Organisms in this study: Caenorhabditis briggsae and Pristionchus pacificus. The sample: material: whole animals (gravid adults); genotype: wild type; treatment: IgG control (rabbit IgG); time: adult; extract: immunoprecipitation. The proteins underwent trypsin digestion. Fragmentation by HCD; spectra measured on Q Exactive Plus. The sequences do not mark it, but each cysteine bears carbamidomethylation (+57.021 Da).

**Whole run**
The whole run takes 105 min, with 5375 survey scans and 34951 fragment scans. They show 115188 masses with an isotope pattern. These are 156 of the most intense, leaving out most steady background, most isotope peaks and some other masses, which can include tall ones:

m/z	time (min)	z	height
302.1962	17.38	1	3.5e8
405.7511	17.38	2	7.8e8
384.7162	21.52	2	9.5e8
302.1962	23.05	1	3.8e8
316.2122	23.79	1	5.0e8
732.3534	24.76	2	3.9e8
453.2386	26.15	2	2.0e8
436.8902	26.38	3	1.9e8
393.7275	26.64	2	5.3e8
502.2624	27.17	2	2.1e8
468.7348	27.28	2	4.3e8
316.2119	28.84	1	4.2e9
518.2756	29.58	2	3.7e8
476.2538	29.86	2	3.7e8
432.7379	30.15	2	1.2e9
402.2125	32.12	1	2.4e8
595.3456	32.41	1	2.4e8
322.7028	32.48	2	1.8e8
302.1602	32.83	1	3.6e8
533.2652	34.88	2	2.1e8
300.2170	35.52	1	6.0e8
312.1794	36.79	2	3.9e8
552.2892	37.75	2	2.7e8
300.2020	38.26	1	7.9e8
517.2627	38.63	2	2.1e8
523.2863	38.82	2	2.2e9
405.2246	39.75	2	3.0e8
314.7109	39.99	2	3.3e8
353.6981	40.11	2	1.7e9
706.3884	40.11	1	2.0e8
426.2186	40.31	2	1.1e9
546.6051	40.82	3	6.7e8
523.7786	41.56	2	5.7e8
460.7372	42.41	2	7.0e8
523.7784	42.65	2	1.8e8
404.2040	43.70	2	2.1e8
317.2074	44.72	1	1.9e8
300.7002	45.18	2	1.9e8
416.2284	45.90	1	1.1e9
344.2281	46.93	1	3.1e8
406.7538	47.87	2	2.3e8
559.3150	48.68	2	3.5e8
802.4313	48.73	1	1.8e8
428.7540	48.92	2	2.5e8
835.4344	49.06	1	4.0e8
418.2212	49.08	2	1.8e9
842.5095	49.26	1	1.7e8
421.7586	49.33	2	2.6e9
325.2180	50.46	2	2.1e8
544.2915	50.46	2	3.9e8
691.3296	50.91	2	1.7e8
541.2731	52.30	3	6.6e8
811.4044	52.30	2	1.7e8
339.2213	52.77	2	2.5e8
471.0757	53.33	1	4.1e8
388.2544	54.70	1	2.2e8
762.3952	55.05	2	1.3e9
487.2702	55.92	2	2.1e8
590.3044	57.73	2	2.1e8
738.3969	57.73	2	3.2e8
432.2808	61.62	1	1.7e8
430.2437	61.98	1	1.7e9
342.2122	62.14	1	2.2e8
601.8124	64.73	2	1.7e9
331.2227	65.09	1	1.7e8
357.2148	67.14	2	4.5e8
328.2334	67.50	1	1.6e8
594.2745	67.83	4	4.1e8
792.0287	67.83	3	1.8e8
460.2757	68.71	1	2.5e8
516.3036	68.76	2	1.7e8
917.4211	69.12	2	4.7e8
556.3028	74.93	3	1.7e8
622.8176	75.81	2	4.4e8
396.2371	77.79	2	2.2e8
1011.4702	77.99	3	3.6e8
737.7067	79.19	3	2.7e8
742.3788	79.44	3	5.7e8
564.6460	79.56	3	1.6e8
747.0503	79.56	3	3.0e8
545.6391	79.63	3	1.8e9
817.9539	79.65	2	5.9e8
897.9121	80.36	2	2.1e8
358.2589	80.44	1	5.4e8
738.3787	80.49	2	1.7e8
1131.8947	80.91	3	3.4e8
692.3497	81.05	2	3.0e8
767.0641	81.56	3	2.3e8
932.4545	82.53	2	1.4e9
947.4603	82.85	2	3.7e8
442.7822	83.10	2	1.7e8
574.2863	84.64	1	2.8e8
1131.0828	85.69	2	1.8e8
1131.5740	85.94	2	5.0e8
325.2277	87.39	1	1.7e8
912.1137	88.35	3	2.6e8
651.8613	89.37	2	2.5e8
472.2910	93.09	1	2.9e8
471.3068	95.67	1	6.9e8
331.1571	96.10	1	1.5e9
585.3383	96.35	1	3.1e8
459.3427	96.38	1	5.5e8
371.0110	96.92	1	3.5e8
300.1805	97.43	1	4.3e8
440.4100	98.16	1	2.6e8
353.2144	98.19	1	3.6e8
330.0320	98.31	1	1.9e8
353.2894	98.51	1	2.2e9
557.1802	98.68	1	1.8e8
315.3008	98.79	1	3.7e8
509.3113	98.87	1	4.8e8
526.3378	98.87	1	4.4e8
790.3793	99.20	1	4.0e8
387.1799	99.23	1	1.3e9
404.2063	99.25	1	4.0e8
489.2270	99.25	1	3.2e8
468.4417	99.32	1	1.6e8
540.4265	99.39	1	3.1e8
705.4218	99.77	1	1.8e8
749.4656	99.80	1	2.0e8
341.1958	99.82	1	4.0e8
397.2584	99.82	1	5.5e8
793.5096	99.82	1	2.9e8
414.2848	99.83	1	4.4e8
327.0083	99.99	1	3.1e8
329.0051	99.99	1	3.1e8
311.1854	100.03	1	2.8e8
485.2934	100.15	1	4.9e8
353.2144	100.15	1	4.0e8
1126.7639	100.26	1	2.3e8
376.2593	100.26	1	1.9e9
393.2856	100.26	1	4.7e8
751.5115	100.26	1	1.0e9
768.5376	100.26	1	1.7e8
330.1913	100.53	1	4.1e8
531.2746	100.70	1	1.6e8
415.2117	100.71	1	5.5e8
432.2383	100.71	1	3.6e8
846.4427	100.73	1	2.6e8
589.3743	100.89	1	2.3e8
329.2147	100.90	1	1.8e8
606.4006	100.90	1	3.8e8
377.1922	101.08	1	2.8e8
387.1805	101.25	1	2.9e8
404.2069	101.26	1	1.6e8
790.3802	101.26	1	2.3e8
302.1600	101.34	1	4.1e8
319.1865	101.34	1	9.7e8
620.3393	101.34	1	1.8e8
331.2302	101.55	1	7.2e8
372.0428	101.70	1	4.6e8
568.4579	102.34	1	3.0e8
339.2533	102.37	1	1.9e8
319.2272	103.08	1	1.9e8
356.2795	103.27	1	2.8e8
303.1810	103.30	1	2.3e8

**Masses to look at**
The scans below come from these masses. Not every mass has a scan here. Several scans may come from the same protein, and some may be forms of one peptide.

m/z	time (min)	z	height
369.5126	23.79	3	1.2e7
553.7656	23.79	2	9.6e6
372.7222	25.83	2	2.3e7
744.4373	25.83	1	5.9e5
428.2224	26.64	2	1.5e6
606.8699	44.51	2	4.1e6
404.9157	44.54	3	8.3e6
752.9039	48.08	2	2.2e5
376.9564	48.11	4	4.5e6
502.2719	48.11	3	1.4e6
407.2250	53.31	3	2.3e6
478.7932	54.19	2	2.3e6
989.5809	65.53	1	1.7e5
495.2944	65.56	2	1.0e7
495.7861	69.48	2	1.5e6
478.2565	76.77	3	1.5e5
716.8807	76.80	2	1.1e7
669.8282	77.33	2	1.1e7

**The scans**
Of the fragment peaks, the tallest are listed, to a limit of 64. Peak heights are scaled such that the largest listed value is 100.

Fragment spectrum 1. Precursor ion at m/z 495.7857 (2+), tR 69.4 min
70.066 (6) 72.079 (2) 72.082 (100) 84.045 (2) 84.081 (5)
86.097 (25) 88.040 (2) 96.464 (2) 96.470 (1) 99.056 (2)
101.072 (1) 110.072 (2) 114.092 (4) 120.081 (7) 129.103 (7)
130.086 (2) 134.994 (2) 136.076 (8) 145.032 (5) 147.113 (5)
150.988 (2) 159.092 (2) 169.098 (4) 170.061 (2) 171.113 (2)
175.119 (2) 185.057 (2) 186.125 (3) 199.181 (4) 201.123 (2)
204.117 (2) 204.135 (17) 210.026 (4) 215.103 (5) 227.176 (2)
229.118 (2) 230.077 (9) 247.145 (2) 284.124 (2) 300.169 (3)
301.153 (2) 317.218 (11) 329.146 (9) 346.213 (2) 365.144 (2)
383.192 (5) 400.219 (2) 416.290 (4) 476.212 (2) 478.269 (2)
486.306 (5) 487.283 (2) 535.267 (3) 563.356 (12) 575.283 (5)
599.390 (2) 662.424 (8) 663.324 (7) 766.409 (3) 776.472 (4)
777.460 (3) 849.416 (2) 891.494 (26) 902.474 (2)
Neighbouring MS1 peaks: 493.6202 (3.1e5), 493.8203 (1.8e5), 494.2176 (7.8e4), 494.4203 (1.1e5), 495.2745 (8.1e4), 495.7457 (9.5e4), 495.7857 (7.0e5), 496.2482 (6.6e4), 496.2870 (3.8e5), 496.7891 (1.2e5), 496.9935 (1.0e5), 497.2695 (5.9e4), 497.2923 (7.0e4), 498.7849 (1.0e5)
ID: VN[Deamidated]NVFVIGK
Match probability: 0.99
Source protein: Small ribosomal subunit protein eS4 (WBGene00272273, A0A2A6B4I6, Pristionchus pacificus)
Labelled peaks:
70.066 (6)(unassigned) 72.079 (2)(unassigned) 72.082 (100)(immonium V) 84.045 (2)(unassigned) 84.081 (5)(immonium K-NH3)
86.097 (25)(immonium L/I) 88.040 (2)(unassigned) 96.464 (2)(unassigned) 96.470 (1)(unassigned) 99.056 (2)(unassigned)
101.072 (1)(unassigned) 110.072 (2)(unassigned) 114.092 (4)(unassigned) 120.081 (7)(immonium F) 129.103 (7)(y1-H2O)
130.086 (2)(y1-NH3) 134.994 (2)(unassigned) 136.076 (8)(unassigned) 145.032 (5)(unassigned) 147.113 (5)(y1)
150.988 (2)(unassigned) 159.092 (2)(unassigned) 169.098 (4)(unassigned) 170.061 (2)(unassigned) 171.113 (2)(int IG)
175.119 (2)(unassigned) 185.057 (2)(unassigned) 186.125 (3)(y2-H2O) 199.181 (4)(unassigned) 201.123 (2)(unassigned)
204.117 (2)(unassigned) 204.135 (17)(y2) 210.026 (4)(unassigned) 215.103 (5)(b2) 227.176 (2)(unassigned)
229.118 (2)(unassigned) 230.077 (9)(int N[Deamidated]N) 247.145 (2)(int VF) 284.124 (2)(unassigned) 300.169 (3)(unassigned)
301.153 (2)(a3) 317.218 (11)(y3) 329.146 (9)(b3) 346.213 (2)(int VFV) 365.144 (2)(unassigned)
383.192 (5)(unassigned) 400.219 (2)(unassigned) 416.290 (4)(y4) 476.212 (2)(int N[Deamidated]NVF) 478.269 (2)(unassigned)
486.306 (5)(unassigned) 487.283 (2)(unassigned) 535.267 (3)(unassigned) 563.356 (12)(y5) 575.283 (5)(b5)
599.390 (2)(unassigned) 662.424 (8)(y6) 663.324 (7)(unassigned) 766.409 (3)(unassigned) 776.472 (4)(y7)
777.460 (3)(unassigned) 849.416 (2)(unassigned) 891.494 (26)(y8) 902.474 (2)(unassigned)

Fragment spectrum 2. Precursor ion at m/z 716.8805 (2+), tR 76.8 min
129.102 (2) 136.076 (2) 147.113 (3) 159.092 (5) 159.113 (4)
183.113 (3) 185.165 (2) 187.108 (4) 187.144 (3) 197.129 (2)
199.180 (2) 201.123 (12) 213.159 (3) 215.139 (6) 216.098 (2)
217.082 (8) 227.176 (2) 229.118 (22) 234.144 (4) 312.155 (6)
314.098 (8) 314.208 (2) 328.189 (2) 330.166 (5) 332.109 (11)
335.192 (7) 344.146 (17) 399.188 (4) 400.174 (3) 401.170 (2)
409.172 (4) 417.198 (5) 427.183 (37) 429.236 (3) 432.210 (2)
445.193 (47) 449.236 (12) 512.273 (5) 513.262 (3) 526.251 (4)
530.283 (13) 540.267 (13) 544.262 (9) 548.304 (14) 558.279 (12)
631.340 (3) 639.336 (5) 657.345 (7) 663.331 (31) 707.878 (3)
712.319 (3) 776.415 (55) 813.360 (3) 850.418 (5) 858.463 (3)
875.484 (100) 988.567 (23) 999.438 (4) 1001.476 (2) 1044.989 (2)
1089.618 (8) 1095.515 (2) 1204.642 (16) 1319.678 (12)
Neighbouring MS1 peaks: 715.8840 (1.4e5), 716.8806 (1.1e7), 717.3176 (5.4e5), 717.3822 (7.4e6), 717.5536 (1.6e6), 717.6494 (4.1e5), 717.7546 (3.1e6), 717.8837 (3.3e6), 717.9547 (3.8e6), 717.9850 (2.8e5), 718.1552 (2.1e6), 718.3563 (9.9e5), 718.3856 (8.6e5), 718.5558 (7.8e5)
ID: IDDTIVLDVNTSK
Match probability: 0.99
Source protein: Small ribosomal subunit protein eS4 (WBGene00272273, A0A2A6B4I6, Pristionchus pacificus)
Labelled peaks:
129.102 (2)(y1-H2O) 136.076 (2)(unassigned) 147.113 (3)(y1) 159.092 (5)(unassigned) 159.113 (4)(unassigned)
183.113 (3)(unassigned) 185.165 (2)(int IV-CO) 187.108 (4)(unassigned) 187.144 (3)(int TI-CO) 197.129 (2)(int TI-H2O)
199.180 (2)(unassigned) 201.123 (12)(a2) 213.159 (3)(int IV) 215.139 (6)(int TI) 216.098 (2)(int NT)
217.082 (8)(int DT) 227.176 (2)(unassigned) 229.118 (22)(b2) 234.144 (4)(y2) 312.155 (6)(int DTI-H2O)
314.098 (8)(int DDT-H2O) 314.208 (2)(int TIV) 328.189 (2)(int VLD) 330.166 (5)(int DTI) 332.109 (11)(int DDT)
335.192 (7)(y3) 344.146 (17)(b3) 399.188 (4)(unassigned) 400.174 (3)(unassigned) 401.170 (2)(unassigned)
409.172 (4)(unassigned) 417.198 (5)(a4) 427.183 (37)(b4-H2O) 429.236 (3)(y8-H2O 2+) 432.210 (2)(y4-NH3)
445.193 (47)(b4) 449.236 (12)(y4) 512.273 (5)(unassigned) 513.262 (3)(unassigned) 526.251 (4)(unassigned)
530.283 (13)(a5) 540.267 (13)(b5-H2O) 544.262 (9)(unassigned) 548.304 (14)(y5) 558.279 (12)(b5)
631.340 (3)(unassigned) 639.336 (5)(b6-H2O) 657.345 (7)(b6) 663.331 (31)(y6) 707.878 (3)(parent-H2O 2+)
712.319 (3)(unassigned) 776.415 (55)(y7) 813.360 (3)(unassigned) 850.418 (5)(unassigned) 858.463 (3)(y8-NH3)
875.484 (100)(y8) 988.567 (23)(y9) 999.438 (4)(unassigned) 1001.476 (2)(unassigned) 1044.989 (2)(unassigned)
1089.618 (8)(y10) 1095.515 (2)(unassigned) 1204.642 (16)(y11) 1319.678 (12)(y12)

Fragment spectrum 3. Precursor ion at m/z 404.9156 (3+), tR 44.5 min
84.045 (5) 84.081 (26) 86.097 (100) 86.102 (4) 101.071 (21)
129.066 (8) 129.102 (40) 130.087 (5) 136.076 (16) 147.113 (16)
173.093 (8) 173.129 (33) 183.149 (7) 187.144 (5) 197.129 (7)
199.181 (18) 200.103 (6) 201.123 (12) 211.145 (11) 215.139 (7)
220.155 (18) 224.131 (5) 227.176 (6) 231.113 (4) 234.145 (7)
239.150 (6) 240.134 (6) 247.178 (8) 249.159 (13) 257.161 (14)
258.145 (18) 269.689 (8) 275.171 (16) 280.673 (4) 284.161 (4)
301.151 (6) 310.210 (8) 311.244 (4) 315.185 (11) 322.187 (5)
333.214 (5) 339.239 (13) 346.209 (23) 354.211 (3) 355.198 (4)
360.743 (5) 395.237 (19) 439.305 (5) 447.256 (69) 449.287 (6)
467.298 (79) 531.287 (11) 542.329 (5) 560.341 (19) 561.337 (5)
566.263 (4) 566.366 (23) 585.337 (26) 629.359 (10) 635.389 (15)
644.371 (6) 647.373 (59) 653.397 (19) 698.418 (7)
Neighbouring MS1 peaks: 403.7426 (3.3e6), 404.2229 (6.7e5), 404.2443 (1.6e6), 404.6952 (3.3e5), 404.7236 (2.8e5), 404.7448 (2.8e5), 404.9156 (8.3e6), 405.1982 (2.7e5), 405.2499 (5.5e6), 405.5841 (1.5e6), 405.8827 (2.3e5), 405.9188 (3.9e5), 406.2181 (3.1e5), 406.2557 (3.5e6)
ID: GAKPLVSLTAQK
Match probability: 0.99
Source protein: Small ribosomal subunit protein eS4 (WBGene00272273, A0A2A6B4I6, Pristionchus pacificus)
Labelled peaks:
84.045 (5)(immonium Q-NH3) 84.081 (26)(immonium K-NH3) 86.097 (100)(immonium L/I) 86.102 (4)(unassigned) 101.071 (21)(a2)
129.066 (8)(b2) 129.102 (40)(y1-H2O) 130.087 (5)(y1-NH3) 136.076 (16)(unassigned) 147.113 (16)(y1)
173.093 (8)(int TA) 173.129 (33)(int SL-CO) 183.149 (7)(int PL-CO) 187.144 (5)(int LT-CO) 197.129 (7)(int LT-H2O)
199.181 (18)(unassigned) 200.103 (6)(int AQ) 201.123 (12)(int SL) 211.145 (11)(int PL) 215.139 (7)(int LT)
220.155 (18)(unassigned) 224.131 (5)(y4 2+) 227.176 (6)(unassigned) 231.113 (4)(unassigned) 234.145 (7)(unassigned)
239.150 (6)(b3-H2O) 240.134 (6)(b3-NH3) 247.178 (8)(unassigned) 249.159 (13)(unassigned) 257.161 (14)(b3)
258.145 (18)(y2-NH3) 269.689 (8)(unassigned) 275.171 (16)(y2) 280.673 (4)(y5 2+) 284.161 (4)(unassigned)
301.151 (6)(int TAQ) 310.210 (8)(int PLV) 311.244 (4)(unassigned) 315.185 (11)(y6-H2O 2+) 322.187 (5)(unassigned)
333.214 (5)(unassigned) 339.239 (13)(int KPL) 346.209 (23)(y3) 354.211 (3)(b4) 355.198 (4)(unassigned)
360.743 (5)(unassigned) 395.237 (19)(unassigned) 439.305 (5)(a5) 447.256 (69)(y4) 449.287 (6)(b5-H2O)
467.298 (79)(b5) 531.287 (11)(unassigned) 542.329 (5)(y5-H2O) 560.341 (19)(y5) 561.337 (5)(unassigned)
566.263 (4)(unassigned) 566.366 (23)(b6) 585.337 (26)(unassigned) 629.359 (10)(y6-H2O) 635.389 (15)(b7-H2O)
644.371 (6)(unassigned) 647.373 (59)(y6) 653.397 (19)(b7) 698.418 (7)(unassigned)

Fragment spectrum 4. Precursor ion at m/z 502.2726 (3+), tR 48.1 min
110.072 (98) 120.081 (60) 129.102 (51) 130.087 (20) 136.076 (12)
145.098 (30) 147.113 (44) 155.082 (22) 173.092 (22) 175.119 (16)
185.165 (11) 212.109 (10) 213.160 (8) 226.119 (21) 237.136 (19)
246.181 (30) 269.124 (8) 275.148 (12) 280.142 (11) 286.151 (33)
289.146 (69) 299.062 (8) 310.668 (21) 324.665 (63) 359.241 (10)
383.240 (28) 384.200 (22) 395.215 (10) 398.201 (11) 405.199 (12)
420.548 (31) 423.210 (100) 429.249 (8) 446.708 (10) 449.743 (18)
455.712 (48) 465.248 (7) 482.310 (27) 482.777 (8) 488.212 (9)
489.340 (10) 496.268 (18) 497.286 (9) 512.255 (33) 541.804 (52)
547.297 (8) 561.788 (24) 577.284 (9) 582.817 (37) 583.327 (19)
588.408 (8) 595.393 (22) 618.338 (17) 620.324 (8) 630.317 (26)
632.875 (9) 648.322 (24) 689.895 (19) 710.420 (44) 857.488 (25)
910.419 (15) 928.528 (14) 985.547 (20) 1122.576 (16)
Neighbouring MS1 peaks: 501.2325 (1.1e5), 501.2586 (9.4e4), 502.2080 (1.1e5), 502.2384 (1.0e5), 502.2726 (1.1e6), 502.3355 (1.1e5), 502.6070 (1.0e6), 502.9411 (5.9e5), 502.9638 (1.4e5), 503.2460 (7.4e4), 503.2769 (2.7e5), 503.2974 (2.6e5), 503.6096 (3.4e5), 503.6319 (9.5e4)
ID: ERHPGAFDIVHVK
Match probability: 0.99
Source protein: Small ribosomal subunit protein eS4 (WBGene00272273, A0A2A6B4I6, Pristionchus pacificus)
Labelled peaks:
110.072 (98)(immonium H) 120.081 (60)(immonium F) 129.102 (51)(y1-H2O) 130.087 (20)(y1-NH3) 136.076 (12)(unassigned)
145.098 (30)(unassigned) 147.113 (44)(y1) 155.082 (22)(int PG) 173.092 (22)(unassigned) 175.119 (16)(unassigned)
185.165 (11)(int IV-CO) 212.109 (10)(b3 2+) 213.160 (8)(int IV) 226.119 (21)(int PGA) 237.136 (19)(int VH)
246.181 (30)(y2) 269.124 (8)(b2-NH3) 275.148 (12)(unassigned) 280.142 (11)(b5-H2O 2+) 286.151 (33)(b2)
289.146 (69)(b5 2+) 299.062 (8)(unassigned) 310.668 (21)(unassigned) 324.665 (63)(b6 2+) 359.241 (10)(unassigned)
383.240 (28)(y3) 384.200 (22)(unassigned) 395.215 (10)(a3) 398.201 (11)(b7 2+) 405.199 (12)(b3-H2O)
420.548 (31)(unassigned) 423.210 (100)(b3) 429.249 (8)(y7 2+) 446.708 (10)(b8-H2O 2+) 449.743 (18)(unassigned)
455.712 (48)(b8 2+) 465.248 (7)(int DIVH) 482.310 (27)(y4) 482.777 (8)(unassigned) 488.212 (9)(int PGAFD)
489.340 (10)(unassigned) 496.268 (18)(parent-H2O 3+) 497.286 (9)(unassigned) 512.255 (33)(b9 2+) 541.804 (52)(y10 2+)
547.297 (8)(unassigned) 561.788 (24)(b10 2+) 577.284 (9)(b5) 582.817 (37)(unassigned) 583.327 (19)(unassigned)
588.408 (8)(unassigned) 595.393 (22)(y5) 618.338 (17)(unassigned) 620.324 (8)(a6) 630.317 (26)(b11 2+)
632.875 (9)(unassigned) 648.322 (24)(b6) 689.895 (19)(unassigned) 710.420 (44)(y6) 857.488 (25)(y7)
910.419 (15)(b8) 928.528 (14)(y8) 985.547 (20)(y9) 1122.576 (16)(b10)

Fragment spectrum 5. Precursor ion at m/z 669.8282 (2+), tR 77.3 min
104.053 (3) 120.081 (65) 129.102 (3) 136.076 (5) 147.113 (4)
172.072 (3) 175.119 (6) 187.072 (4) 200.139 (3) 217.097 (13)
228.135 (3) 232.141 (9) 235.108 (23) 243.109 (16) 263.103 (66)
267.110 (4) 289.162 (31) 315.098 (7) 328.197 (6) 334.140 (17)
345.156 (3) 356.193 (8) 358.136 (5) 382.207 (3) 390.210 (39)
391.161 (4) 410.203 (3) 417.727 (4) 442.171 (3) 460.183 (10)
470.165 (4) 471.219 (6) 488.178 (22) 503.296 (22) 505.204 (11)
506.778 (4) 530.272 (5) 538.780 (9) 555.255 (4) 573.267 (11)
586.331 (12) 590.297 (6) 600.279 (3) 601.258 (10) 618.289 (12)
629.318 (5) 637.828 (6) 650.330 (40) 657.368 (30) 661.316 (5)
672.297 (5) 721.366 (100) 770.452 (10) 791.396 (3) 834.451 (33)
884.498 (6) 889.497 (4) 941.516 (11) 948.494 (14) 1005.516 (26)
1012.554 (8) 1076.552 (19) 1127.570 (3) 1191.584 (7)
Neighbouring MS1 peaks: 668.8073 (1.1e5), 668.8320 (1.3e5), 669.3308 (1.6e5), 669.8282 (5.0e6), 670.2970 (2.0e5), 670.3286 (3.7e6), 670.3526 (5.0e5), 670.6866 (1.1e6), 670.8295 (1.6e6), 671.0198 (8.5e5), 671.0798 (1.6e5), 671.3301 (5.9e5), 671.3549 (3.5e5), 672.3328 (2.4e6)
ID: FDAGNLAM[Oxidation]ITGGR
Match probability: 0.99
Source protein: Small ribosomal subunit protein eS4 (WBGene00272273, A0A2A6B4I6, Pristionchus pacificus)
Labelled peaks:
104.053 (3)(immonium M) 120.081 (65)(immonium F) 129.102 (3)(unassigned) 136.076 (5)(unassigned) 147.113 (4)(unassigned)
172.072 (3)(int GN) 175.119 (6)(y1) 187.072 (4)(int DA) 200.139 (3)(int NL-CO) 217.097 (13)(unassigned)
228.135 (3)(int NL) 232.141 (9)(y2) 235.108 (23)(a2) 243.109 (16)(int AGN) 263.103 (66)(b2)
267.110 (4)(unassigned) 289.162 (31)(y3) 315.098 (7)(unassigned) 328.197 (6)(unassigned) 334.140 (17)(b3)
345.156 (3)(unassigned) 356.193 (8)(int AGNL) 358.136 (5)(int DAGN) 382.207 (3)(unassigned) 390.210 (39)(y4)
391.161 (4)(b4) 410.203 (3)(unassigned) 417.727 (4)(y8 2+) 442.171 (3)(unassigned) 460.183 (10)(unassigned)
470.165 (4)(unassigned) 471.219 (6)(unassigned) 488.178 (22)(b5-NH3) 503.296 (22)(y5) 505.204 (11)(b5)
506.778 (4)(y11-CH4SO 2+) 530.272 (5)(y11-NH3 2+) 538.780 (9)(y11 2+) 555.255 (4)(unassigned) 573.267 (11)(unassigned)
586.331 (12)(y6-CH4SO) 590.297 (6)(a6) 600.279 (3)(b6-H2O) 601.258 (10)(b6-NH3) 618.289 (12)(b6)
629.318 (5)(unassigned) 637.828 (6)(parent-CH4SO 2+) 650.330 (40)(y6) 657.368 (30)(y7-CH4SO) 661.316 (5)(parent-NH3 2+)
672.297 (5)(b7-NH3) 721.366 (100)(y7) 770.452 (10)(y8-CH4SO) 791.396 (3)(unassigned) 834.451 (33)(y8)
884.498 (6)(y9-CH4SO) 889.497 (4)(unassigned) 941.516 (11)(y10-CH4SO) 948.494 (14)(y9) 1005.516 (26)(y10)
1012.554 (8)(y11-CH4SO) 1076.552 (19)(y11) 1127.570 (3)(unassigned) 1191.584 (7)(y12)

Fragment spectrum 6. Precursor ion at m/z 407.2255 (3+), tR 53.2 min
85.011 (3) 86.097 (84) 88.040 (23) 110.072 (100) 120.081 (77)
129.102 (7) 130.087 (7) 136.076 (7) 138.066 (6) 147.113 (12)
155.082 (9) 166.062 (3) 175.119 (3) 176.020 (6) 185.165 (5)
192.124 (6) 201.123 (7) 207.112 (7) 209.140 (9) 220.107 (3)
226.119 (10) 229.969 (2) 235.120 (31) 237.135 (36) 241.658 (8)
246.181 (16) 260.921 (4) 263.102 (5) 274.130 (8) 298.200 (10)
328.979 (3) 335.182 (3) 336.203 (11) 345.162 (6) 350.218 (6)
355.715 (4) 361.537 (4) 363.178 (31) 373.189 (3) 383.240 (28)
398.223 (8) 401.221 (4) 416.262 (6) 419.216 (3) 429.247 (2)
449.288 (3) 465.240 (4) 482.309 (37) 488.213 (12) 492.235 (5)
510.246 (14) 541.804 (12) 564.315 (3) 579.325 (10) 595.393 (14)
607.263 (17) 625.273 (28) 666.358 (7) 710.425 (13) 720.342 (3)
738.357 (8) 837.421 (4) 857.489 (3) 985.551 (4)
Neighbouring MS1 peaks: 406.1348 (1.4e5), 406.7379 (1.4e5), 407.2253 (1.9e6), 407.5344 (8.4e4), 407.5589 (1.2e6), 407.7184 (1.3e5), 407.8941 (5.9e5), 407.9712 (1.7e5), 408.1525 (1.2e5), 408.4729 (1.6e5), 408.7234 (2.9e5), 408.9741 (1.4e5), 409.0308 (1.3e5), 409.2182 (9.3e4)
Compared with scan 4, this peptide measures about 285.14 Da lighter. Shared peaks include scan 4's y3, y4, y5, y6, y7, y7 2+, y9 and y10 2+. Moved by the same mass, divided by the ion's charge: scan 4's b6 to 363.178 (b4 here), b8 to 625.273 (b6 here), b10 to 837.421 (b8 here), b10 2+ to 419.216 (b8 2+ here).
ID: HPGAFDIVHVK
Match probability: 0.99
Source protein: Small ribosomal subunit protein eS4 (WBGene00272273, A0A2A6B4I6, Pristionchus pacificus)
Labelled peaks:
85.011 (3)(unassigned) 86.097 (84)(immonium L/I) 88.040 (23)(immonium D) 110.072 (100)(immonium H) 120.081 (77)(immonium F)
129.102 (7)(y1-H2O) 130.087 (7)(y1-NH3) 136.076 (7)(unassigned) 138.066 (6)(unassigned) 147.113 (12)(y1)
155.082 (9)(int PG) 166.062 (3)(unassigned) 175.119 (3)(unassigned) 176.020 (6)(unassigned) 185.165 (5)(unassigned)
192.124 (6)(y3 2+) 201.123 (7)(unassigned) 207.112 (7)(unassigned) 209.140 (9)(int VH-CO) 220.107 (3)(unassigned)
226.119 (10)(int PGA) 229.969 (2)(unassigned) 235.120 (31)(b2) 237.135 (36)(int VH) 241.658 (8)(y4 2+)
246.181 (16)(y2) 260.921 (4)(unassigned) 263.102 (5)(int FD) 274.130 (8)(b3-H2O) 298.200 (10)(y5 2+)
328.979 (3)(unassigned) 335.182 (3)(a4) 336.203 (11)(int VHV) 345.162 (6)(unassigned) 350.218 (6)(int IVH)
355.715 (4)(y6 2+) 361.537 (4)(y10 3+) 363.178 (31)(b4) 373.189 (3)(int PGAF) 383.240 (28)(y3)
398.223 (8)(unassigned) 401.221 (4)(parent-H2O 3+) 416.262 (6)(unassigned) 419.216 (3)(b8 2+) 429.247 (2)(y7 2+)
449.288 (3)(int IVHV) 465.240 (4)(unassigned) 482.309 (37)(y4) 488.213 (12)(int PGAFD) 492.235 (5)(b5-H2O)
510.246 (14)(b5) 541.804 (12)(y10 2+) 564.315 (3)(unassigned) 579.325 (10)(unassigned) 595.393 (14)(y5)
607.263 (17)(b6-H2O) 625.273 (28)(b6) 666.358 (7)(unassigned) 710.425 (13)(y6) 720.342 (3)(b7-H2O)
738.357 (8)(b7) 837.421 (4)(b8) 857.489 (3)(y7) 985.551 (4)(y9)

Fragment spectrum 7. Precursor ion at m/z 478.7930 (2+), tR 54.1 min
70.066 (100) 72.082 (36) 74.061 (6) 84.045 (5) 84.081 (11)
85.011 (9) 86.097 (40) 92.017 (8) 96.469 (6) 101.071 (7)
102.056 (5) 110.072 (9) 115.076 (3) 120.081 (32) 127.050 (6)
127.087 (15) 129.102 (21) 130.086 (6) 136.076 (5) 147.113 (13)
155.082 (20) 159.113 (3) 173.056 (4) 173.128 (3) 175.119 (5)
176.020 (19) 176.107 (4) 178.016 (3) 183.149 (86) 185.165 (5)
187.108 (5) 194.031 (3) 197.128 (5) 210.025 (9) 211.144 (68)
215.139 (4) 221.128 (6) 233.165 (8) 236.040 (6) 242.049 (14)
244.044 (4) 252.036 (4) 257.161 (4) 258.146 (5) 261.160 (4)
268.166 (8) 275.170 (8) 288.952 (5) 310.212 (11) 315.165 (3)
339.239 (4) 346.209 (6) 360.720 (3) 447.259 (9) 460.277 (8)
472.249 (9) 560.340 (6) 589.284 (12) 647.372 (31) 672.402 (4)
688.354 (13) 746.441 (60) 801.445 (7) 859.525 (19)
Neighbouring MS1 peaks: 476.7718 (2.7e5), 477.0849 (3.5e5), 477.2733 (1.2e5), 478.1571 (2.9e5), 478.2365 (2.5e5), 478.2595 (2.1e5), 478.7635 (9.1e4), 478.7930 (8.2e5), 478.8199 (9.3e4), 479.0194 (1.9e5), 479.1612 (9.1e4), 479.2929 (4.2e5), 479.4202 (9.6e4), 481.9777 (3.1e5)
Compared with scan 3, this peptide measures about 256.15 Da lighter. Shared peaks include that scan's y1, y2, y3, y4, y5 and y6. Shifted by that mass: that scan's b5 to 211.144 (b2 here), b6 to 310.212 (b3 here).
ID: PLVSLTAQK
Match probability: 0.99
Source protein: Small ribosomal subunit protein eS4 (WBGene00272273, A0A2A6B4I6, Pristionchus pacificus)
Labelled peaks:
70.066 (100)(immonium P) 72.082 (36)(immonium V) 74.061 (6)(immonium T) 84.045 (5)(immonium Q-NH3) 84.081 (11)(immonium K-NH3)
85.011 (9)(unassigned) 86.097 (40)(immonium L/I) 92.017 (8)(unassigned) 96.469 (6)(unassigned) 101.071 (7)(immonium Q)
102.056 (5)(unassigned) 110.072 (9)(unassigned) 115.076 (3)(unassigned) 120.081 (32)(unassigned) 127.050 (6)(unassigned)
127.087 (15)(unassigned) 129.102 (21)(y1-H2O) 130.086 (6)(y1-NH3) 136.076 (5)(unassigned) 147.113 (13)(y1)
155.082 (20)(unassigned) 159.113 (3)(int VS-CO) 173.056 (4)(unassigned) 173.128 (3)(unassigned) 175.119 (5)(unassigned)
176.020 (19)(unassigned) 176.107 (4)(unassigned) 178.016 (3)(unassigned) 183.149 (86)(a2) 185.165 (5)(unassigned)
187.108 (5)(int VS) 194.031 (3)(unassigned) 197.128 (5)(int LT-H2O) 210.025 (9)(unassigned) 211.144 (68)(b2)
215.139 (4)(int LT) 221.128 (6)(unassigned) 233.165 (8)(unassigned) 236.040 (6)(unassigned) 242.049 (14)(unassigned)
244.044 (4)(unassigned) 252.036 (4)(unassigned) 257.161 (4)(y2-H2O) 258.146 (5)(y2-NH3) 261.160 (4)(unassigned)
268.166 (8)(unassigned) 275.170 (8)(y2) 288.952 (5)(unassigned) 310.212 (11)(b3) 315.165 (3)(unassigned)
339.239 (4)(unassigned) 346.209 (6)(y3) 360.720 (3)(unassigned) 447.259 (9)(y4) 460.277 (8)(unassigned)
472.249 (9)(unassigned) 560.340 (6)(y5) 589.284 (12)(unassigned) 647.372 (31)(y6) 672.402 (4)(unassigned)
688.354 (13)(unassigned) 746.441 (60)(y7) 801.445 (7)(unassigned) 859.525 (19)(y8)

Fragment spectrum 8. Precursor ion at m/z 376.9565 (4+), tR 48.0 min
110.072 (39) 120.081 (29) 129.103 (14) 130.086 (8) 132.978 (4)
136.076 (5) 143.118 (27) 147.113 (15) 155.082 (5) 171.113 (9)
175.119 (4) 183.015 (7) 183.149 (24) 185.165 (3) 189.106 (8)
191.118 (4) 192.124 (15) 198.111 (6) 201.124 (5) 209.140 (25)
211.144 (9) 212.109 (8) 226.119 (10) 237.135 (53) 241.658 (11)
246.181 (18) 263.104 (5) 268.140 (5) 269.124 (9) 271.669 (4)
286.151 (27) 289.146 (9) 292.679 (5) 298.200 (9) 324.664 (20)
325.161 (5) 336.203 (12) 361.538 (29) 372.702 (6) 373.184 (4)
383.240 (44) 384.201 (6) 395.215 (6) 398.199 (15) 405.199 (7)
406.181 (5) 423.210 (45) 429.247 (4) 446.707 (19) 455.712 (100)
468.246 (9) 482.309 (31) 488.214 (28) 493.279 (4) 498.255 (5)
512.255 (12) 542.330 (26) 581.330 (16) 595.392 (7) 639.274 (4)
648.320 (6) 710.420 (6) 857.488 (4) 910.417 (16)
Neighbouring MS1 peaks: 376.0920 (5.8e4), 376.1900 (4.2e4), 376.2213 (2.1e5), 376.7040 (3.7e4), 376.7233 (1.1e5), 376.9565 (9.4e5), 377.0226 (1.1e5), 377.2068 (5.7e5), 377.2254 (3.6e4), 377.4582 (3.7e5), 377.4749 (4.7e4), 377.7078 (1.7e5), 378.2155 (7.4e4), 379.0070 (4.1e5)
The same neutral mass as scan 4, at another charge and at about the same time. The peaks in common include scan 4's y1, y2, y3, y4, y5, y6, y7 and y7 2+.
ID: ERHPGAFDIVHVK
Match probability: 0.99
Source protein: Small ribosomal subunit protein eS4 (WBGene00272273, A0A2A6B4I6, Pristionchus pacificus)
Labelled peaks:
110.072 (39)(immonium H) 120.081 (29)(immonium F) 129.103 (14)(y1-H2O) 130.086 (8)(y1-NH3) 132.978 (4)(unassigned)
136.076 (5)(unassigned) 143.118 (27)(unassigned) 147.113 (15)(y1) 155.082 (5)(int PG) 171.113 (9)(unassigned)
175.119 (4)(unassigned) 183.015 (7)(unassigned) 183.149 (24)(unassigned) 185.165 (3)(unassigned) 189.106 (8)(unassigned)
191.118 (4)(unassigned) 192.124 (15)(y3 2+) 198.111 (6)(unassigned) 201.124 (5)(unassigned) 209.140 (25)(int VH-CO)
211.144 (9)(unassigned) 212.109 (8)(b3 2+) 226.119 (10)(int PGA) 237.135 (53)(int VH) 241.658 (11)(y4 2+)
246.181 (18)(y2) 263.104 (5)(int FD) 268.140 (5)(b2-H2O) 269.124 (9)(b2-NH3) 271.669 (4)(unassigned)
286.151 (27)(b2) 289.146 (9)(b5 2+) 292.679 (5)(unassigned) 298.200 (9)(y5 2+) 324.664 (20)(b6 2+)
325.161 (5)(unassigned) 336.203 (12)(int VHV) 361.538 (29)(y10 3+) 372.702 (6)(parent-NH3 4+) 373.184 (4)(int PGAF)
383.240 (44)(y3) 384.201 (6)(unassigned) 395.215 (6)(a3) 398.199 (15)(b7 2+) 405.199 (7)(b3-H2O)
406.181 (5)(b3-NH3) 423.210 (45)(b3) 429.247 (4)(y7 2+) 446.707 (19)(b8-H2O 2+) 455.712 (100)(b8 2+)
468.246 (9)(unassigned) 482.309 (31)(y4) 488.214 (28)(int PGAFD) 493.279 (4)(y9 2+) 498.255 (5)(unassigned)
512.255 (12)(b9 2+) 542.330 (26)(unassigned) 581.330 (16)(unassigned) 595.392 (7)(y5) 639.274 (4)(unassigned)
648.320 (6)(b6) 710.420 (6)(y6) 857.488 (4)(y7) 910.417 (16)(b8)

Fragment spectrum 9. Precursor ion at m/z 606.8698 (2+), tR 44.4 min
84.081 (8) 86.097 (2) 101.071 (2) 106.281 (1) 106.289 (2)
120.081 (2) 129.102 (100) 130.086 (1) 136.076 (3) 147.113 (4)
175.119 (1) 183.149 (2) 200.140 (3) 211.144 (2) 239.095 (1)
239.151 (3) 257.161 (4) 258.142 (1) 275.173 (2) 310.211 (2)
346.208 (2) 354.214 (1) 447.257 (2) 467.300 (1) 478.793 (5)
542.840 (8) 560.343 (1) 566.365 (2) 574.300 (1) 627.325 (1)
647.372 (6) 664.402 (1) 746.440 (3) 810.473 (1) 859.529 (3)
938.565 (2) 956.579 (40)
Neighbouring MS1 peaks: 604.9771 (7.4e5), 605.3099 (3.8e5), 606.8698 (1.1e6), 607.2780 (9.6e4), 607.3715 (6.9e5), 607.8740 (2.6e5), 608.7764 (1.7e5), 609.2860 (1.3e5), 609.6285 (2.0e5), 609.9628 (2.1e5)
The same neutral mass as scan 3, at another charge and at about the same time. Recurring here: scan 3's b5, b6, y1, y2, y3, y4, y5 and y6.
ID: GAKPLVSLTAQK
Match probability: 0.99
Source protein: Small ribosomal subunit protein eS4 (WBGene00272273, A0A2A6B4I6, Pristionchus pacificus)
Labelled peaks:
84.081 (8)(immonium K-NH3) 86.097 (2)(immonium L/I) 101.071 (2)(a2) 106.281 (1)(unassigned) 106.289 (2)(unassigned)
120.081 (2)(unassigned) 129.102 (100)(y1-H2O) 130.086 (1)(y1-NH3) 136.076 (3)(unassigned) 147.113 (4)(y1)
175.119 (1)(unassigned) 183.149 (2)(int PL-CO) 200.140 (3)(int AK) 211.144 (2)(int PL) 239.095 (1)(unassigned)
239.151 (3)(b3-H2O) 257.161 (4)(b3) 258.142 (1)(y2-NH3) 275.173 (2)(y2) 310.211 (2)(int PLV)
346.208 (2)(y3) 354.214 (1)(b4) 447.257 (2)(y4) 467.300 (1)(b5) 478.793 (5)(y9 2+)
542.840 (8)(y10 2+) 560.343 (1)(y5) 566.365 (2)(b6) 574.300 (1)(unassigned) 627.325 (1)(unassigned)
647.372 (6)(y6) 664.402 (1)(unassigned) 746.440 (3)(y7) 810.473 (1)(unassigned) 859.529 (3)(y8)
938.565 (2)(b10) 956.579 (40)(y9)

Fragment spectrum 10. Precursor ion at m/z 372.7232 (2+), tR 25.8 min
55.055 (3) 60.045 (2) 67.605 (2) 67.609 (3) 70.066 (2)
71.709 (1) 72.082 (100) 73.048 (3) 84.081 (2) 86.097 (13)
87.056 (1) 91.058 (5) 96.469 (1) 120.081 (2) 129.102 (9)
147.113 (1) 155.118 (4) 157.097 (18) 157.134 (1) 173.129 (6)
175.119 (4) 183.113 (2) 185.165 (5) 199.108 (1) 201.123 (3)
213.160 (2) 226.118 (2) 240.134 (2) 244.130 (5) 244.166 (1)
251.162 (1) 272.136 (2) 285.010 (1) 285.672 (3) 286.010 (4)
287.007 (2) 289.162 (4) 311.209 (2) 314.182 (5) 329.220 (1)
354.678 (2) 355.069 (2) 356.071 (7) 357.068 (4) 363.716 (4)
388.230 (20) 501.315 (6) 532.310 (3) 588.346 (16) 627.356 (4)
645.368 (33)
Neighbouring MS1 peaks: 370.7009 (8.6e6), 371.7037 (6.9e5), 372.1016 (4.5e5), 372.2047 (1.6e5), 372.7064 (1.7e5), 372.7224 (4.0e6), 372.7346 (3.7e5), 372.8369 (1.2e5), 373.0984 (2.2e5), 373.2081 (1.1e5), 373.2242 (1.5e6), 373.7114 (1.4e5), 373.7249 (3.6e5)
ID: VGSIVNR
Match probability: 0.95
Source protein: Small ribosomal subunit protein eS4 (WBGene00272273, A0A2A6B4I6, Pristionchus pacificus)
Labelled peaks:
55.055 (3)(unassigned) 60.045 (2)(immonium S) 67.605 (2)(unassigned) 67.609 (3)(unassigned) 70.066 (2)(unassigned)
71.709 (1)(unassigned) 72.082 (100)(immonium V) 73.048 (3)(unassigned) 84.081 (2)(unassigned) 86.097 (13)(immonium L/I)
87.056 (1)(immonium N) 91.058 (5)(unassigned) 96.469 (1)(unassigned) 120.081 (2)(unassigned) 129.102 (9)(a2)
147.113 (1)(unassigned) 155.118 (4)(unassigned) 157.097 (18)(b2) 157.134 (1)(unassigned) 173.129 (6)(int SI-CO)
175.119 (4)(y1) 183.113 (2)(int SI-H2O) 185.165 (5)(int IV-CO) 199.108 (1)(unassigned) 201.123 (3)(int SI)
213.160 (2)(int IV) 226.118 (2)(b3-H2O) 240.134 (2)(unassigned) 244.130 (5)(b3) 244.166 (1)(unassigned)
251.162 (1)(y4 2+) 272.136 (2)(y2-NH3) 285.010 (1)(unassigned) 285.672 (3)(y5-H2O 2+) 286.010 (4)(unassigned)
287.007 (2)(unassigned) 289.162 (4)(y2) 311.209 (2)(unassigned) 314.182 (5)(y6-H2O 2+) 329.220 (1)(unassigned)
354.678 (2)(unassigned) 355.069 (2)(unassigned) 356.071 (7)(unassigned) 357.068 (4)(unassigned) 363.716 (4)(parent-H2O 2+)
388.230 (20)(y3) 501.315 (6)(y4) 532.310 (3)(unassigned) 588.346 (16)(y5) 627.356 (4)(y6-H2O)
645.368 (33)(y6)

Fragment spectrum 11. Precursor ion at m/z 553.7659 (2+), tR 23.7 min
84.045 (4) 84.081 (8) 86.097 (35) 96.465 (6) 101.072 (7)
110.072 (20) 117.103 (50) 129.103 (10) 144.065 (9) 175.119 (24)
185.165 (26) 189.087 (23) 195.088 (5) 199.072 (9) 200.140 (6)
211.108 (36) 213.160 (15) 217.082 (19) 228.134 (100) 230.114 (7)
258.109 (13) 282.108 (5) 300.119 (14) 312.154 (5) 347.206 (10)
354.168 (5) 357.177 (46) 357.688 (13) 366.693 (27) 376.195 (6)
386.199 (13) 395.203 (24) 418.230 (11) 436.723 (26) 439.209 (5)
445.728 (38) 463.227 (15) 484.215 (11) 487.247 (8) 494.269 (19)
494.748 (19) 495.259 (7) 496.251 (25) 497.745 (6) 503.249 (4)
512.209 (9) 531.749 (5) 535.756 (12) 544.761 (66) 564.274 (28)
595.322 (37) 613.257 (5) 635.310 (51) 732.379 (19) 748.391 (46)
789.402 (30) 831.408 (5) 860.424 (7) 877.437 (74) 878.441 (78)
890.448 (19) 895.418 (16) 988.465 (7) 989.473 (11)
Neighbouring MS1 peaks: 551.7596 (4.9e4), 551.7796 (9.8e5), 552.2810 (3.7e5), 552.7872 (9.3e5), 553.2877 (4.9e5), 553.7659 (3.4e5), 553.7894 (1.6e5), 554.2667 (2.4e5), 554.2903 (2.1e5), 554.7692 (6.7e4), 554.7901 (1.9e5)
ID: DTTGHTFATR
Match probability: 0.99
Source protein: Small ribosomal subunit protein eS4 (WBGene00272273, A0A2A6B4I6, Pristionchus pacificus)
Labelled peaks:
84.045 (4)(unassigned) 84.081 (8)(unassigned) 86.097 (35)(unassigned) 96.465 (6)(unassigned) 101.072 (7)(unassigned)
110.072 (20)(immonium H) 117.103 (50)(unassigned) 129.103 (10)(unassigned) 144.065 (9)(unassigned) 175.119 (24)(y1)
185.165 (26)(unassigned) 189.087 (23)(a2) 195.088 (5)(unassigned) 199.072 (9)(b2-H2O) 200.140 (6)(unassigned)
211.108 (36)(unassigned) 213.160 (15)(unassigned) 217.082 (19)(b2) 228.134 (100)(unassigned) 230.114 (7)(unassigned)
258.109 (13)(unassigned) 282.108 (5)(unassigned) 300.119 (14)(b3-H2O) 312.154 (5)(unassigned) 347.206 (10)(y3)
354.168 (5)(unassigned) 357.177 (46)(unassigned) 357.688 (13)(y6-H2O 2+) 366.693 (27)(y6 2+) 376.195 (6)(unassigned)
386.199 (13)(y7-H2O 2+) 395.203 (24)(y7 2+) 418.230 (11)(unassigned) 436.723 (26)(y8-H2O 2+) 439.209 (5)(unassigned)
445.728 (38)(y8 2+) 463.227 (15)(unassigned) 484.215 (11)(a5) 487.247 (8)(y9-H2O 2+) 494.269 (19)(y4)
494.748 (19)(unassigned) 495.259 (7)(unassigned) 496.251 (25)(y9 2+) 497.745 (6)(unassigned) 503.249 (4)(unassigned)
512.209 (9)(b5) 531.749 (5)(unassigned) 535.756 (12)(unassigned) 544.761 (66)(parent-H2O 2+) 564.274 (28)(unassigned)
595.322 (37)(y5) 613.257 (5)(b6) 635.310 (51)(unassigned) 732.379 (19)(y6) 748.391 (46)(unassigned)
789.402 (30)(y7) 831.408 (5)(unassigned) 860.424 (7)(unassigned) 877.437 (74)(unassigned) 878.441 (78)(unassigned)
890.448 (19)(y8) 895.418 (16)(unassigned) 988.465 (7)(unassigned) 989.473 (11)(unassigned)

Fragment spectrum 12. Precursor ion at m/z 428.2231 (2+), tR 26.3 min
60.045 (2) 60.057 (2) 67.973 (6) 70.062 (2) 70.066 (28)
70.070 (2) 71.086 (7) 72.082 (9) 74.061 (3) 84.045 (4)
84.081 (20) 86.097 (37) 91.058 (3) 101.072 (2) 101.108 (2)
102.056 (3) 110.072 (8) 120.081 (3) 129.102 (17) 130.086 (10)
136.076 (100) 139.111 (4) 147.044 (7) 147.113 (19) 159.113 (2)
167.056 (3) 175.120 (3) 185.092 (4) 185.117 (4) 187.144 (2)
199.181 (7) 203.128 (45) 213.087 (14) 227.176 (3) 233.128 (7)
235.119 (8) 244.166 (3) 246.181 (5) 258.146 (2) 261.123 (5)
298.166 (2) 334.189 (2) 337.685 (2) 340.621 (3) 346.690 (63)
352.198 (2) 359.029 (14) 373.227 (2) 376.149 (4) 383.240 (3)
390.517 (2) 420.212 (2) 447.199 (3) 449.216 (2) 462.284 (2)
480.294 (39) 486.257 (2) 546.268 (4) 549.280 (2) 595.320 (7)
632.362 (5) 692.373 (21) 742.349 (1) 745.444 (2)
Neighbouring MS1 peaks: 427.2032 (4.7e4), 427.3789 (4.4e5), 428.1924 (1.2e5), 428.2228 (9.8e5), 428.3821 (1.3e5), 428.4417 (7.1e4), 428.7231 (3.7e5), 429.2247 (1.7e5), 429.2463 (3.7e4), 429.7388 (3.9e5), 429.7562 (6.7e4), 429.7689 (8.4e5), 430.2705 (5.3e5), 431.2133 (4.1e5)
ID: YPDPHVK
Match probability: 0.99
Source protein: Small ribosomal subunit protein eS4 (WBGene00272273, A0A2A6B4I6, Pristionchus pacificus)
Labelled peaks:
60.045 (2)(unassigned) 60.057 (2)(unassigned) 67.973 (6)(unassigned) 70.062 (2)(unassigned) 70.066 (28)(immonium P)
70.070 (2)(unassigned) 71.086 (7)(unassigned) 72.082 (9)(immonium V) 74.061 (3)(unassigned) 84.045 (4)(unassigned)
84.081 (20)(immonium K-NH3) 86.097 (37)(unassigned) 91.058 (3)(unassigned) 101.072 (2)(unassigned) 101.108 (2)(immonium K)
102.056 (3)(unassigned) 110.072 (8)(immonium H) 120.081 (3)(unassigned) 129.102 (17)(y1-H2O) 130.086 (10)(y1-NH3)
136.076 (100)(immonium Y) 139.111 (4)(unassigned) 147.044 (7)(unassigned) 147.113 (19)(y1) 159.113 (2)(unassigned)
167.056 (3)(unassigned) 175.120 (3)(unassigned) 185.092 (4)(int PD-CO) 185.117 (4)(unassigned) 187.144 (2)(unassigned)
199.181 (7)(unassigned) 203.128 (45)(unassigned) 213.087 (14)(int PD) 227.176 (3)(unassigned) 233.128 (7)(a2)
235.119 (8)(int PH) 244.166 (3)(unassigned) 246.181 (5)(y2) 258.146 (2)(unassigned) 261.123 (5)(b2)
298.166 (2)(y5 2+) 334.189 (2)(int PHV) 337.685 (2)(y6-H2O 2+) 340.621 (3)(unassigned) 346.690 (63)(y6 2+)
352.198 (2)(unassigned) 359.029 (14)(unassigned) 373.227 (2)(unassigned) 376.149 (4)(b3) 383.240 (3)(y3)
390.517 (2)(unassigned) 420.212 (2)(unassigned) 447.199 (3)(int PDPH) 449.216 (2)(int DPHV) 462.284 (2)(y4-H2O)
480.294 (39)(y4) 486.257 (2)(unassigned) 546.268 (4)(int PDPHV) 549.280 (2)(unassigned) 595.320 (7)(y5)
632.362 (5)(unassigned) 692.373 (21)(y6) 742.349 (1)(unassigned) 745.444 (2)(unassigned)

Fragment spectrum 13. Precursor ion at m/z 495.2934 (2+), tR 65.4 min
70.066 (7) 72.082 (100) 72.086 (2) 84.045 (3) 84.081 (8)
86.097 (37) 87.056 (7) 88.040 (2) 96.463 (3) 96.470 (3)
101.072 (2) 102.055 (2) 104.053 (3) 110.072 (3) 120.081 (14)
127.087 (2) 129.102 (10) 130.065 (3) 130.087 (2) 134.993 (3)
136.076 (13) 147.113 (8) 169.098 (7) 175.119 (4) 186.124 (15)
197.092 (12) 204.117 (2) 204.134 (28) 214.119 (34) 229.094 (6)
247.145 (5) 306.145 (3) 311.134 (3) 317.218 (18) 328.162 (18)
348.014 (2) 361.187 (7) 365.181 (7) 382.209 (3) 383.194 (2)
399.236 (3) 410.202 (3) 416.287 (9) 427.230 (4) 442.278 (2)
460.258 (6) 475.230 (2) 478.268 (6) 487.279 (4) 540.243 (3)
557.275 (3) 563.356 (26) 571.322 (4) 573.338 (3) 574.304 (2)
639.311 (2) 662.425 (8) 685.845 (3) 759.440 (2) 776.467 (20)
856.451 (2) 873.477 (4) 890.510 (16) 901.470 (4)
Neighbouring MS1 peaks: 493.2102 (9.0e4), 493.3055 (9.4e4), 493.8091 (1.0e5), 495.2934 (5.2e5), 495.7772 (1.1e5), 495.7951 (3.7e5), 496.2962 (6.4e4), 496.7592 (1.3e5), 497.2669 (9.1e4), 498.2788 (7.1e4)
Against scan 1, this peptide measures about 0.98 Da lighter. The peaks in common include scan 1's y1, y2, y3, y4, y5, y6 and y7. Shifted by that mass: that scan's b2 to 214.119, b3 to 328.162, b5 to 574.304, y8 to 890.510.
ID: VNNVFVIGK
Match probability: 0.99
Source protein: Small ribosomal subunit protein eS4 (WBGene00272273, A0A2A6B4I6, Pristionchus pacificus)
Labelled peaks:
70.066 (7)(unassigned) 72.082 (100)(immonium V) 72.086 (2)(unassigned) 84.045 (3)(unassigned) 84.081 (8)(immonium K-NH3)
86.097 (37)(immonium L/I) 87.056 (7)(immonium N) 88.040 (2)(unassigned) 96.463 (3)(unassigned) 96.470 (3)(unassigned)
101.072 (2)(unassigned) 102.055 (2)(unassigned) 104.053 (3)(unassigned) 110.072 (3)(unassigned) 120.081 (14)(immonium F)
127.087 (2)(unassigned) 129.102 (10)(y1-H2O) 130.065 (3)(unassigned) 130.087 (2)(y1-NH3) 134.993 (3)(unassigned)
136.076 (13)(unassigned) 147.113 (8)(y1) 169.098 (7)(unassigned) 175.119 (4)(unassigned) 186.124 (15)(a2)
197.092 (12)(b2-NH3) 204.117 (2)(unassigned) 204.134 (28)(y2) 214.119 (34)(b2) 229.094 (6)(int NN)
247.145 (5)(int VF) 306.145 (3)(unassigned) 311.134 (3)(b3-NH3) 317.218 (18)(y3) 328.162 (18)(b3)
348.014 (2)(unassigned) 361.187 (7)(int NVF) 365.181 (7)(unassigned) 382.209 (3)(unassigned) 383.194 (2)(unassigned)
399.236 (3)(a4) 410.202 (3)(b4-NH3) 416.287 (9)(y4) 427.230 (4)(b4) 442.278 (2)(unassigned)
460.258 (6)(int NVFV) 475.230 (2)(int NNVF) 478.268 (6)(unassigned) 487.279 (4)(unassigned) 540.243 (3)(unassigned)
557.275 (3)(b5-NH3) 563.356 (26)(y5) 571.322 (4)(unassigned) 573.338 (3)(unassigned) 574.304 (2)(b5)
639.311 (2)(unassigned) 662.425 (8)(y6) 685.845 (3)(unassigned) 759.440 (2)(y7-NH3) 776.467 (20)(y7)
856.451 (2)(unassigned) 873.477 (4)(y8-NH3) 890.510 (16)(y8) 901.470 (4)(unassigned)

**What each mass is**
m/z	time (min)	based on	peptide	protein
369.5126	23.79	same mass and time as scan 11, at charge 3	DTTGHTFATR	Small ribosomal subunit protein eS4 (A0A2A6B4I6)
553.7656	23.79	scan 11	DTTGHTFATR	Small ribosomal subunit protein eS4 (A0A2A6B4I6)
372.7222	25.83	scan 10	VGSIVNR	Small ribosomal subunit protein eS4 (A0A2A6B4I6)
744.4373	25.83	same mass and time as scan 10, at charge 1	VGSIVNR	Small ribosomal subunit protein eS4 (A0A2A6B4I6)
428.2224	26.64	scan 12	YPDPHVK	Small ribosomal subunit protein eS4 (A0A2A6B4I6)
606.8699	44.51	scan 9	GAKPLVSLTAQK	Small ribosomal subunit protein eS4 (A0A2A6B4I6)
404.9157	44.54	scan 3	GAKPLVSLTAQK	Small ribosomal subunit protein eS4 (A0A2A6B4I6)
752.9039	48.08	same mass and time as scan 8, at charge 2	ERHPGAFDIVHVK	Small ribosomal subunit protein eS4 (A0A2A6B4I6)
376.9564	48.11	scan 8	ERHPGAFDIVHVK	Small ribosomal subunit protein eS4 (A0A2A6B4I6)
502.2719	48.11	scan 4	ERHPGAFDIVHVK	Small ribosomal subunit protein eS4 (A0A2A6B4I6)
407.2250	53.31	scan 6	HPGAFDIVHVK	Small ribosomal subunit protein eS4 (A0A2A6B4I6)
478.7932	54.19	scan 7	PLVSLTAQK	Small ribosomal subunit protein eS4 (A0A2A6B4I6)
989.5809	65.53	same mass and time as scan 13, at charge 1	VNNVFVIGK	Small ribosomal subunit protein eS4 (A0A2A6B4I6)
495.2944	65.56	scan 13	VNNVFVIGK	Small ribosomal subunit protein eS4 (A0A2A6B4I6)
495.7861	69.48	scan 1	VN[Deamidated]NVFVIGK	Small ribosomal subunit protein eS4 (A0A2A6B4I6)
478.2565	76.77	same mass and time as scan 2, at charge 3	IDDTIVLDVNTSK	Small ribosomal subunit protein eS4 (A0A2A6B4I6)
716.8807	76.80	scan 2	IDDTIVLDVNTSK	Small ribosomal subunit protein eS4 (A0A2A6B4I6)
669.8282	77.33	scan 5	FDAGNLAM[Oxidation]ITGGR	Small ribosomal subunit protein eS4 (A0A2A6B4I6)

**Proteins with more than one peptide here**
- Scans 1, 2, 3, 4, 5, 6, 7, 8, 9, 10, 11, 12 and 13: 10 peptides of Small ribosomal subunit protein eS4 (WBGene00272273, A0A2A6B4I6, Pristionchus pacificus). These scans cover residues 149-168, 175-187 and 192-242 of its 550 residues.